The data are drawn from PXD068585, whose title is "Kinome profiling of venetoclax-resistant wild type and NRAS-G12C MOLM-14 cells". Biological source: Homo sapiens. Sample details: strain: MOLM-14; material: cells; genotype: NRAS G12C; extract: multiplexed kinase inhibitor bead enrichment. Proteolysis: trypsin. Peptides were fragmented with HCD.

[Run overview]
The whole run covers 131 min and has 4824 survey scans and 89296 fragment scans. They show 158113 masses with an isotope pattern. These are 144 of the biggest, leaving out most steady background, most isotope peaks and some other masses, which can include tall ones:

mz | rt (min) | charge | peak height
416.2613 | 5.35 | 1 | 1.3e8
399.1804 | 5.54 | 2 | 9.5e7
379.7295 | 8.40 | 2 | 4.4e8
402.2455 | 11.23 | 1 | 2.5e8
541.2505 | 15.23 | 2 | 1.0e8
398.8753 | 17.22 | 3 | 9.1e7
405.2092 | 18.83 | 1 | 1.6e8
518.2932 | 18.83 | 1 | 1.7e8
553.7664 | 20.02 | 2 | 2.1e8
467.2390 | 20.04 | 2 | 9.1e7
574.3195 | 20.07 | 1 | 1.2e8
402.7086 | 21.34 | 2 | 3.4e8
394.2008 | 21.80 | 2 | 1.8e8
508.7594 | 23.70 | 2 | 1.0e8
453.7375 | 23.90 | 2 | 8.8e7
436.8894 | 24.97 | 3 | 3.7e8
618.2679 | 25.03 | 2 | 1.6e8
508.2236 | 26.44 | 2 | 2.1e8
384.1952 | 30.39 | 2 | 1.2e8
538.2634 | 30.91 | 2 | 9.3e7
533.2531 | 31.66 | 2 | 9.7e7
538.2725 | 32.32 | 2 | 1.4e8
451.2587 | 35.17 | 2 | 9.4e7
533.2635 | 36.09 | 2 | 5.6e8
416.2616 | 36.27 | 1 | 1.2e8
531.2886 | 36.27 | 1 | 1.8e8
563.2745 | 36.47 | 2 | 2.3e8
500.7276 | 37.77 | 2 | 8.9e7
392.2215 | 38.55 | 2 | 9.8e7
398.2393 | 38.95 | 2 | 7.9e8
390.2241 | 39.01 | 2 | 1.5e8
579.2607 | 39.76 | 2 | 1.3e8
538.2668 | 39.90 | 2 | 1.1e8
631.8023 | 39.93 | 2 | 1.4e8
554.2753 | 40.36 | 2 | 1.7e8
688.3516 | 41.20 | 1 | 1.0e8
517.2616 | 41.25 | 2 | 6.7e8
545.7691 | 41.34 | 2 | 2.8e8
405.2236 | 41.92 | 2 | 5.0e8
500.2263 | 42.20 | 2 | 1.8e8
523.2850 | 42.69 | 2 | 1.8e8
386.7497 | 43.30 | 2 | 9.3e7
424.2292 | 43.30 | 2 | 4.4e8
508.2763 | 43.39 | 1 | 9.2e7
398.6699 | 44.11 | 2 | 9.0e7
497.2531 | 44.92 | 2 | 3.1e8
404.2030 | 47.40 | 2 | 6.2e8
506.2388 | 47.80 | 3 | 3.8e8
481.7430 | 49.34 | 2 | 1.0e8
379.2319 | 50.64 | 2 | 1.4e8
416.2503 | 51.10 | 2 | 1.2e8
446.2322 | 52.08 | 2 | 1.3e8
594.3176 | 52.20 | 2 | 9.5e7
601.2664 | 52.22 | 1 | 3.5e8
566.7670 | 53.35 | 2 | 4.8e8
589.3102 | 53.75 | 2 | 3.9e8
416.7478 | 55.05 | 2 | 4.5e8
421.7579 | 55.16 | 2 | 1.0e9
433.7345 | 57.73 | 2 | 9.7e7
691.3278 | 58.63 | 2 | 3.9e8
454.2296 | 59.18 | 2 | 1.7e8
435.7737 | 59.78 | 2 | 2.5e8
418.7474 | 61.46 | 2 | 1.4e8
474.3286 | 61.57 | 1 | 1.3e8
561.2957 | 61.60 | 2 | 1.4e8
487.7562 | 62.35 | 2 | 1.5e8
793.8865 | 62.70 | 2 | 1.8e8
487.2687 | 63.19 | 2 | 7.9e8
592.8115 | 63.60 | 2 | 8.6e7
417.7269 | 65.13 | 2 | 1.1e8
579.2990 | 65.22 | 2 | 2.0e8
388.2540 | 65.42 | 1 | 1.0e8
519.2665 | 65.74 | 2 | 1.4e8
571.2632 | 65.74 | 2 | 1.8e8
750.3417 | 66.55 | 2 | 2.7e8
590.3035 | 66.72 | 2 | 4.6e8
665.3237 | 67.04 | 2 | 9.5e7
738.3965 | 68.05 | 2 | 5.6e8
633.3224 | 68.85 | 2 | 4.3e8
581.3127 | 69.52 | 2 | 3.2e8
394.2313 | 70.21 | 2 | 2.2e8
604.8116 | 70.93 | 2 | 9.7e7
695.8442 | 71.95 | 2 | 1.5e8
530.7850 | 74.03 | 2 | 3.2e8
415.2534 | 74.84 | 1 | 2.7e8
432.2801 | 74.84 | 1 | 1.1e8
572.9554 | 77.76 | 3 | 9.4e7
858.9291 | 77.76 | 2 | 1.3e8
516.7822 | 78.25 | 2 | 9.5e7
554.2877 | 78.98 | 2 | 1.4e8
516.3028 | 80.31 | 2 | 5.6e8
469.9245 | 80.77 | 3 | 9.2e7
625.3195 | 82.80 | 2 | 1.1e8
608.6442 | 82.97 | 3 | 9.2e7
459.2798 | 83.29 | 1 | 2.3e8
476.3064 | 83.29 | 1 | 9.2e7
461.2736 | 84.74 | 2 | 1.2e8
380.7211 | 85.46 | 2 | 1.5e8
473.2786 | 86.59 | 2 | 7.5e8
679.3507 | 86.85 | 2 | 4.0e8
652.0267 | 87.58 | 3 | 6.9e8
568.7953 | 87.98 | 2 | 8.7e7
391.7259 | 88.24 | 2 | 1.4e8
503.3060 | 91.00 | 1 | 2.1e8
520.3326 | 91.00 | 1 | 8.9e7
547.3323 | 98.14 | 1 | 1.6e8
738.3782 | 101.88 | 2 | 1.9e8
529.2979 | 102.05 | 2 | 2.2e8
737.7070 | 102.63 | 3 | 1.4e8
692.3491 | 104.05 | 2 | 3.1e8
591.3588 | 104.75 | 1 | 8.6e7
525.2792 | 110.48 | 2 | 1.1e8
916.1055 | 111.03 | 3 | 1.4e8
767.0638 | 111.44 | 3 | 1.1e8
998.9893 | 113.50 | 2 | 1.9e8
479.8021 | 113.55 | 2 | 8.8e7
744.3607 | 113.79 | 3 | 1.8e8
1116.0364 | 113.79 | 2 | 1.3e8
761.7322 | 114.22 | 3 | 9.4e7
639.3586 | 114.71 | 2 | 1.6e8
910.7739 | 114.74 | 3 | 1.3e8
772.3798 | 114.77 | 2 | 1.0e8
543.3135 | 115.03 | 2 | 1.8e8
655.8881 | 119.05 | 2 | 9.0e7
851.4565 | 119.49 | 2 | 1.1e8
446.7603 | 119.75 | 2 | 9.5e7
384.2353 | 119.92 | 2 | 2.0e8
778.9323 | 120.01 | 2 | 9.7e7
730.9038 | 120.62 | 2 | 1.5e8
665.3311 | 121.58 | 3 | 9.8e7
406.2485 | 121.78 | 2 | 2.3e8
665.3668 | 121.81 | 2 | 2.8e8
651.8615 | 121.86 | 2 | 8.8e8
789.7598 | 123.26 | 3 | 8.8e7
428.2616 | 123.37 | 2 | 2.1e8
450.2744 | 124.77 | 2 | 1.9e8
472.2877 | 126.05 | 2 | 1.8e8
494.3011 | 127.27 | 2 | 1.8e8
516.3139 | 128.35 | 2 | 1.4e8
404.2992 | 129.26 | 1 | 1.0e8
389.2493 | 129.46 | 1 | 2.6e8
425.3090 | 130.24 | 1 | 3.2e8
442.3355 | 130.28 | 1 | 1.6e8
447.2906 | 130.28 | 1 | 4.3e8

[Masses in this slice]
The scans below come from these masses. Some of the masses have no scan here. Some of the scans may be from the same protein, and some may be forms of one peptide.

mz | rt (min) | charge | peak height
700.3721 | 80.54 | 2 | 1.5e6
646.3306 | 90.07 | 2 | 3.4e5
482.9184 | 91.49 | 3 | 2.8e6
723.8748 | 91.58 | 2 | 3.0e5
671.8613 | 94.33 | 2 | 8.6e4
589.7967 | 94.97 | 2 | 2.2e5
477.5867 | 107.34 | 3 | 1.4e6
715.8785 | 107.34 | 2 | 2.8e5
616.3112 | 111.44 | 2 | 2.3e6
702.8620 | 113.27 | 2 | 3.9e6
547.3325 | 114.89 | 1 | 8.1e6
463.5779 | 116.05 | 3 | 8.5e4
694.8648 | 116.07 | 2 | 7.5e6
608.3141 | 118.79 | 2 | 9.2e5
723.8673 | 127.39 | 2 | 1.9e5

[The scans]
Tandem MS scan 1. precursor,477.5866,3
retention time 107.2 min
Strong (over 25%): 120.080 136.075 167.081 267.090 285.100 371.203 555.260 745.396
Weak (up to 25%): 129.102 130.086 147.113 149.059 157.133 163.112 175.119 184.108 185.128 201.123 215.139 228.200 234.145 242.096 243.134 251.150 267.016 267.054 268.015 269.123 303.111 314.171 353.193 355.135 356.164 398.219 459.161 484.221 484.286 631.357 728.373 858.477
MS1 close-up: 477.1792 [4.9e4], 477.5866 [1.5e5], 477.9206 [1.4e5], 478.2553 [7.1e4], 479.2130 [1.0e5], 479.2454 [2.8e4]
Ions assigned: [(147.113, "y1 +K"), (234.145, "y2 +S"), (371.203, "y3 +H"), (484.286, "y4 +L"), (631.357, "y5 +F"), (745.396, "y6 +N"), (858.477, "y7 +L"), (129.102, "y1-H2O"), (130.086, "y1-NH3"), (353.193, "y3-H2O"), (728.373, "y6-NH3"), (242.096, "b2-H2O"), (356.164, "b3-NH3"), (484.221, "b4-H2O"), (555.260, "b5-H2O"), (314.171, "internal-LEA"), (398.219, "internal-FLH"), (120.080, "Imm-F")]
Best match: QMLEALNFLHSK
Match probability: 99%
From: Serine/threonine-protein kinase 10 (STK10, O94804)

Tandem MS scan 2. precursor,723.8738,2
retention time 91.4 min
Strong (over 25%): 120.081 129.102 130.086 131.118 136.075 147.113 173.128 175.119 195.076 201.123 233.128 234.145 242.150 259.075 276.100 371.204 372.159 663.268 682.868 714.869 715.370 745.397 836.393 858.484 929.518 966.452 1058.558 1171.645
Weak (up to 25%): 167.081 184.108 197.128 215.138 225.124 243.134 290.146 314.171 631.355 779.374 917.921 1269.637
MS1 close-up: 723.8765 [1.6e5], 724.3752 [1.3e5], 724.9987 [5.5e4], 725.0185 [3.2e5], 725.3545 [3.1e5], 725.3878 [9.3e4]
Against scan 1, this peptide measures about 16.00 Da heavier. The peaks in common include that scan's y1, y2, y3, y5, y6 and y7.
Ions assigned: [(147.113, "y1 +K"), (234.145, "y2 +S"), (371.204, "y3 +H"), (631.355, "y5 +FL"), (745.397, "y6 +N"), (858.484, "y7 +L"), (929.518, "y8 +A"), (1058.558, "y9 +E"), (1171.645, "y10 +L"), (276.100, "b2 +QM[+15.9949]"), (129.102, "y1-H2O"), (130.086, "y1-NH3"), (259.075, "b2-NH3"), (372.159, "b3-NH3"), (714.869, "prec-H2O^2+"), (215.138, "internal-LE-CO"), (225.124, "internal-LE-H2O"), (243.134, "internal-LE"), (314.171, "internal-LEA"), (120.081, "Imm-F"), (715.370, "prec-H2O^2+ 13C")]
Best match: QM[+15.9949]LEALNFLHSK
Match probability: 99%
From: Serine/threonine-protein kinase 10 (STK10, O94804)

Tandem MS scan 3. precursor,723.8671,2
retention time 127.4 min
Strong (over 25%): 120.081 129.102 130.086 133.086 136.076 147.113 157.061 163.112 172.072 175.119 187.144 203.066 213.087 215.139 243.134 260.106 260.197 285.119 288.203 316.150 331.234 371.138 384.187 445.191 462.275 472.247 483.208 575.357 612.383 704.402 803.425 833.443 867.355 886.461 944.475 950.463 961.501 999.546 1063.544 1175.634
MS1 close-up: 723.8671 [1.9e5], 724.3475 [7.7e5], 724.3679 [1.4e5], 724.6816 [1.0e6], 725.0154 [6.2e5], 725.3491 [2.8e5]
Ions assigned: [(175.119, "y1 +R"), (288.203, "y2 +I"), (803.425, "y7"), (950.463, "y8 +M[+15.9949]"), (1063.544, "y9 +L"), (285.119, "b3 +[+42.0106]-AGN"), (384.187, "b4 +V"), (886.461, "y8-CH4SO"), (999.546, "y9-CH4SO")]
Best match: [+42.0106]-AGNVLM[+15.9949]TLEGDIR
Match probability: 85%
Next best: something else, probability 15%
From: Serine/threonine-protein kinase 10 (STK10, O94804)

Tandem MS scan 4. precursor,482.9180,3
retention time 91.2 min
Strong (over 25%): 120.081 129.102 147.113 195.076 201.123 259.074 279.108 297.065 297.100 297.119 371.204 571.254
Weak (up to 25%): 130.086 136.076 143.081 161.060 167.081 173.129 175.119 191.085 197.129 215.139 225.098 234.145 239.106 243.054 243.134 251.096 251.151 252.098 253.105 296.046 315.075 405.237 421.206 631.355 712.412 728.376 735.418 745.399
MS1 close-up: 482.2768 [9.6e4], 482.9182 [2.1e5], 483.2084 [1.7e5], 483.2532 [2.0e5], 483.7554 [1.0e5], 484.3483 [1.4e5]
The same neutral mass as scan 2, at another charge and at about the same time. The peaks in common include that scan's y1, y2, y3, y5 and y6.
Ions assigned: [(147.113, "y1 +K"), (234.145, "y2 +S"), (371.204, "y3 +H"), (631.355, "y5 +FL"), (745.399, "y6 +N"), (129.102, "y1-H2O"), (130.086, "y1-NH3"), (728.376, "y6-NH3"), (259.074, "b2-NH3"), (571.254, "b5-H2O"), (120.081, "Imm-F")]
Best match: QM[+15.9949]LEALNFLHSK
Match probability: 90%
From: Serine/threonine-protein kinase 10 (STK10, O94804)

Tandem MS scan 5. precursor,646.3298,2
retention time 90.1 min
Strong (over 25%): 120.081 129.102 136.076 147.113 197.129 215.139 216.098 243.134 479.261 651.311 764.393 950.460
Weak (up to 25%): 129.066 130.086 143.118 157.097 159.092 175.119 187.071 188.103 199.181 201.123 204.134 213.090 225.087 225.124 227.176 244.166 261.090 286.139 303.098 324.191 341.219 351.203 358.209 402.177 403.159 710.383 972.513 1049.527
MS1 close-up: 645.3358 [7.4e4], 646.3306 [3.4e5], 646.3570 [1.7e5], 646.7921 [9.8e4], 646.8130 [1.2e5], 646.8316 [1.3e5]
Ions assigned: [(147.113, "y1 +K"), (204.134, "y2 +G"), (351.203, "y3 +F"), (479.261, "y5 +GA"), (651.311, "y7 +GD"), (764.393, "y8 +L"), (950.460, "y10 +GE"), (1049.527, "y11 +V"), (243.134, "b2 +EI"), (129.102, "y1-H2O"), (130.086, "y1-NH3"), (225.124, "b2-H2O"), (324.191, "b3-H2O"), (215.139, "a2"), (129.066, "internal-GA"), (157.097, "internal-VG"), (187.071, "internal-GE"), (286.139, "internal-VGE"), (120.081, "Imm-F")]
Best match: EIVGELGDGAFGK
Match probability: 99%
From: Serine/threonine-protein kinase 10 (STK10, O94804)

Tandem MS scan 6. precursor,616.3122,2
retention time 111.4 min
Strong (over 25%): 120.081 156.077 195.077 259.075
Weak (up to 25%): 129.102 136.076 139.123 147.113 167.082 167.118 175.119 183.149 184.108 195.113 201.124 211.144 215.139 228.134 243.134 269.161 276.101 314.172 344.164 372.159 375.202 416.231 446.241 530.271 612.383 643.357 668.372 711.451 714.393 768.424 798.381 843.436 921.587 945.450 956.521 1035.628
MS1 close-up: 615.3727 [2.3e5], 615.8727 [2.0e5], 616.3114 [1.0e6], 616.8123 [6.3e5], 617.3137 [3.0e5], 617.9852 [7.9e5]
Against scan 4, this peptide measures about 215.12 Da lighter. Shifted by that mass: that scan's y3 to 156.077 (y1 here), y5 to 416.231 (y3 here), y6 to 530.271 (y4 here).
Ions assigned: [(156.077, "y1 +H"), (269.161, "y2 +L"), (416.231, "y3 +F"), (530.271, "y4 +N"), (643.357, "y5 +L"), (714.393, "y6 +A"), (843.436, "y7 +E"), (956.521, "y8 +L"), (276.101, "b2 +QM[+15.9949]"), (259.075, "b2-NH3"), (372.159, "b3-NH3"), (798.381, "b7-H2O"), (945.450, "b8-H2O"), (215.139, "internal-LE-CO"), (228.134, "internal-LN"), (243.134, "internal-LE"), (314.172, "internal-LEA"), (375.202, "internal-LNF"), (446.241, "internal-ALNF"), (120.081, "Imm-F")]
Best match: QM[+15.9949]LEALNFLH
Match probability: 99%
From: Serine/threonine-protein kinase 10 (STK10, O94804)

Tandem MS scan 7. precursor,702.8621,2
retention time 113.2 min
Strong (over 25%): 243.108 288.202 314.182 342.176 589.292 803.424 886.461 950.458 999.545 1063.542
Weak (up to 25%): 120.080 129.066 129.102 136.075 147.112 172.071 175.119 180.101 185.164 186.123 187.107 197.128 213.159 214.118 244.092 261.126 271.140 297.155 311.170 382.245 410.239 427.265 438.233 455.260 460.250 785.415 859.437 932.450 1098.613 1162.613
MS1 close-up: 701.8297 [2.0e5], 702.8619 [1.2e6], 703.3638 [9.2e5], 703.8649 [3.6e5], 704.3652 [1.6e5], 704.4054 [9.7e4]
Against scan 3, this peptide measures about 42.01 Da lighter. Recurring here: scan 3's y1, y2, y7, y8 and y9. Moved by the same mass: that scan's b3 to 243.108, b4 to 342.176.
Ions assigned: [(175.119, "y1 +R"), (288.202, "y2 +I"), (460.250, "y4 +GD"), (589.292, "y5 +E"), (803.424, "y7 +TL"), (950.458, "y8 +M[+15.9949]"), (1063.542, "y9 +L"), (1162.613, "y10 +V"), (129.066, "b2 +AG"), (243.108, "b3 +N"), (342.176, "b4 +V"), (455.260, "b5 +L"), (785.415, "y7-H2O"), (886.461, "y8-CH4SO"), (932.450, "y8-H2O"), (999.545, "y9-CH4SO"), (1098.613, "y10-CH4SO"), (438.233, "b5-NH3"), (314.182, "a4"), (427.265, "a5"), (172.071, "internal-GN"), (185.164, "internal-VL-CO"), (186.123, "internal-NV-CO"), (213.159, "internal-VL"), (214.118, "internal-NV"), (261.126, "internal-LM[+15.9949]"), (271.140, "internal-GNV")]
Best match: AGNVLM[+15.9949]TLEGDIR
Match probability: 99%
From: Serine/threonine-protein kinase 10 (STK10, O94804)

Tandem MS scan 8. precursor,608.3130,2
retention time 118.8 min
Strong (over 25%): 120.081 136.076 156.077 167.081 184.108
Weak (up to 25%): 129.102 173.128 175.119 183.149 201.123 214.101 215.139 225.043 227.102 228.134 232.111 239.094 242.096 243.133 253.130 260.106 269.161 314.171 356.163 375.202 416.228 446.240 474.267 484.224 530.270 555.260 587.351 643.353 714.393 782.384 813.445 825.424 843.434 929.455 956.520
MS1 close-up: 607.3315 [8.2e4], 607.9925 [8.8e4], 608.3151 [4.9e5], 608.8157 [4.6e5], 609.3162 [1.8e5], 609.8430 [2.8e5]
Relative to scan 6, the neutral mass is about 16.00 Da lighter. Recurring here: that scan's y1, y2, y3, y4, y5, y6, y7 and y8. Shifted by that mass: scan 6's b2 to 260.106.
Ions assigned: [(156.077, "y1 +H"), (269.161, "y2 +L"), (416.228, "y3 +F"), (530.270, "y4 +N"), (643.353, "y5 +L"), (714.393, "y6 +A"), (843.434, "y7 +E"), (956.520, "y8 +L"), (260.106, "b2 +QM"), (825.424, "y7-H2O"), (242.096, "b2-H2O"), (356.163, "b3-NH3"), (484.224, "b4-H2O"), (555.260, "b5-H2O"), (782.384, "b7-H2O"), (929.455, "b8-H2O"), (232.111, "a2"), (215.139, "internal-LE-CO"), (228.134, "internal-LN"), (243.133, "internal-LE"), (314.171, "internal-LEA"), (375.202, "internal-LNF"), (446.240, "internal-ALNF"), (120.081, "Imm-F")]
Best match: QMLEALNFLH
Match probability: 99%
From: Serine/threonine-protein kinase 10 (STK10, O94804)

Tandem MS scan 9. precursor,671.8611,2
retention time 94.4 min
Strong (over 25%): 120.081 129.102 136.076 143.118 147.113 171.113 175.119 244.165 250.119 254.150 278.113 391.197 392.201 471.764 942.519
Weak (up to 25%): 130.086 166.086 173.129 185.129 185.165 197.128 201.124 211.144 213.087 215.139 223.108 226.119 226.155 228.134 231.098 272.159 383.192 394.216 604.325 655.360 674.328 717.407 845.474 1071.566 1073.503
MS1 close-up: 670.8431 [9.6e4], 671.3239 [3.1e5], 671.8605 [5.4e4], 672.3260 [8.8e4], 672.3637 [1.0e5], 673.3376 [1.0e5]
Ions assigned: [(175.119, "y1 +R"), (604.325, "y5"), (717.407, "y6 +I"), (845.474, "y7 +Q"), (942.519, "y8 +P"), (471.764, "y8^2+"), (1071.566, "y9 +E"), (171.113, "b2 +GL"), (272.159, "b3 +T"), (254.150, "b3-H2O"), (383.192, "b4-H2O"), (143.118, "a2"), (244.165, "a3")]
Best match: GLTEPQIQVVCR
Match probability: 99%
From: Serine/threonine-protein kinase 10 (STK10, O94804)

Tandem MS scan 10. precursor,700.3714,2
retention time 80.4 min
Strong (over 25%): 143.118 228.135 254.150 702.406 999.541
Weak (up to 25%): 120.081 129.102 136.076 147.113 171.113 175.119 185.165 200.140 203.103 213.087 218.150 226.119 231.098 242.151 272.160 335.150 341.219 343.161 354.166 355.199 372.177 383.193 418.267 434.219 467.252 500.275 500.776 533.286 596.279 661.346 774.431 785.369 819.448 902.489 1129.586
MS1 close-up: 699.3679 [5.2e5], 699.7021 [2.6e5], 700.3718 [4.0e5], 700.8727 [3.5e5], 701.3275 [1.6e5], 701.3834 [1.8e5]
Against scan 9, this peptide measures about 57.02 Da heavier. Shared peaks include scan 9's b2, b3 and y1. Shifted by that mass, divided by the ion's charge: scan 9's y5 to 661.346, y6 to 774.431, y7 to 902.489, y8 to 999.541, y8^2+ to 500.275.
Ions assigned: [(175.119, "y1 +R"), (335.150, "y2 +C[+57.0215]"), (434.219, "y3 +V"), (533.286, "y4 +V"), (661.346, "y5 +Q"), (774.431, "y6 +I"), (902.489, "y7 +Q"), (999.541, "y8 +P"), (500.275, "y8^2+"), (171.113, "b2 +GL"), (272.160, "b3 +T"), (254.150, "b3-H2O"), (383.193, "b4-H2O"), (143.118, "a2"), (200.140, "internal-QV-CO"), (203.103, "internal-TE-CO"), (213.087, "internal-TE-H2O"), (226.119, "internal-PQ"), (228.135, "internal-QV"), (231.098, "internal-TE"), (242.151, "internal-QI"), (341.219, "internal-IQV"), (500.776, "y8^2+ 13C")]
Best match: GLTEPQIQVVC[+57.0215]R
Match probability: 99%
From: Serine/threonine-protein kinase 10 (STK10, O94804)

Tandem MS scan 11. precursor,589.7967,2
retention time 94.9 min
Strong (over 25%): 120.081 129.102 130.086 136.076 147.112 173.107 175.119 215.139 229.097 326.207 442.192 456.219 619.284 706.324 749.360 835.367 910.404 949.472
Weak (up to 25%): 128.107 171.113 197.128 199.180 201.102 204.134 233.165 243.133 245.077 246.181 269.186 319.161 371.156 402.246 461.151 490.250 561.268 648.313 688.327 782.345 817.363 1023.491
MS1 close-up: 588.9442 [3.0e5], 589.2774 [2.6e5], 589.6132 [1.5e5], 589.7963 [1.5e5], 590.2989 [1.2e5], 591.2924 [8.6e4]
Ions assigned: [(147.112, "y1 +K"), (204.134, "y2 +G"), (319.161, "y3 +D"), (456.219, "y4 +H"), (619.284, "y5 +Y"), (782.345, "y6 +Y"), (910.404, "y8 +GA"), (1023.491, "y9 +L"), (269.186, "b2 +[+42.0106]-LL"), (326.207, "b3 +G"), (129.102, "y1-H2O"), (130.086, "y1-NH3"), (835.367, "y7-H2O"), (128.107, "a1"), (136.076, "Imm-Y")]
Best match: [+42.0106]-LLGAYYHDGK
Match probability: 85%
Next best: something else, probability 15%
From: Serine/threonine-protein kinase 10 (STK10, O94804)

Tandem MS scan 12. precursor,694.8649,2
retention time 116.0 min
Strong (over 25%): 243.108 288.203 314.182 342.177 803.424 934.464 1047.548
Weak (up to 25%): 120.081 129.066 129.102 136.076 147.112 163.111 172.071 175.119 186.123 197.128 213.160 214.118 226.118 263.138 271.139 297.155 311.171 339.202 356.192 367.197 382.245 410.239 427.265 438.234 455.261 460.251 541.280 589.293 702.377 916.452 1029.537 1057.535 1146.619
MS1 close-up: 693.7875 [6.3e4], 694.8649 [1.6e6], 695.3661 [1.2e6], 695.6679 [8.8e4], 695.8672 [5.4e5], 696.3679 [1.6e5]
Compared with scan 7, the neutral mass is about 15.99 Da lighter. Recurring here: scan 7's b3, b4, b5, y1, y2, y4, y5 and y7. Moved by the same mass: that scan's y8 to 934.464, y9 to 1047.548, y10 to 1146.619.
Ions assigned: [(175.119, "y1 +R"), (288.203, "y2 +I"), (460.251, "y4 +GD"), (589.293, "y5 +E"), (702.377, "y6 +L"), (803.424, "y7 +T"), (934.464, "y8 +M"), (1047.548, "y9 +L"), (1146.619, "y10 +V"), (129.066, "b2 +AG"), (243.108, "b3 +N"), (342.177, "b4 +V"), (455.261, "b5 +L"), (916.452, "y8-H2O"), (1029.537, "y9-H2O"), (438.234, "b5-NH3"), (314.182, "a4"), (427.265, "a5"), (172.071, "internal-GN"), (186.123, "internal-NV-CO"), (213.160, "internal-VL"), (214.118, "internal-NV"), (271.139, "internal-GNV")]
Best match: AGNVLMTLEGDIR
Match probability: 99%
From: Serine/threonine-protein kinase 10 (STK10, O94804)

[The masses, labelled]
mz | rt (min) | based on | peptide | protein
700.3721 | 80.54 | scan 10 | GLTEPQIQVVC[+57.0215]R | STK10
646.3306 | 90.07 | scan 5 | EIVGELGDGAFGK | STK10
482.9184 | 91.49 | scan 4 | QM[+15.9949]LEALNFLHSK | STK10
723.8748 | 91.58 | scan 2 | QM[+15.9949]LEALNFLHSK | STK10
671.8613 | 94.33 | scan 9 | GLTEPQIQVVCR | STK10
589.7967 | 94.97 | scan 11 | [+42.0106]-LLGAYYHDGK | STK10
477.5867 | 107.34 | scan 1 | QMLEALNFLHSK | STK10
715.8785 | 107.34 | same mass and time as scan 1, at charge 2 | QMLEALNFLHSK | STK10
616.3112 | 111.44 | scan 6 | QM[+15.9949]LEALNFLH | STK10
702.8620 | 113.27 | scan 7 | AGNVLM[+15.9949]TLEGDIR | STK10
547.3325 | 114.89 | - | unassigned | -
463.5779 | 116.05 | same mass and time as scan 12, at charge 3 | AGNVLMTLEGDIR | STK10
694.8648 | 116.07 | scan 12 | AGNVLMTLEGDIR | STK10
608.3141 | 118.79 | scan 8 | QMLEALNFLH | STK10
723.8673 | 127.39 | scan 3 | [+42.0106]-AGNVLM[+15.9949]TLEGDIR | STK10

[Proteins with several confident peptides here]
- Scans 1, 2, 3, 4, 5, 6, 7, 8, 9, 10, 11 and 12: 6 peptides of Serine/threonine-protein kinase 10 (STK10, O94804). These scans cover residues 37-49, 96-105, 128-151 and 160-172 of its 968 residues.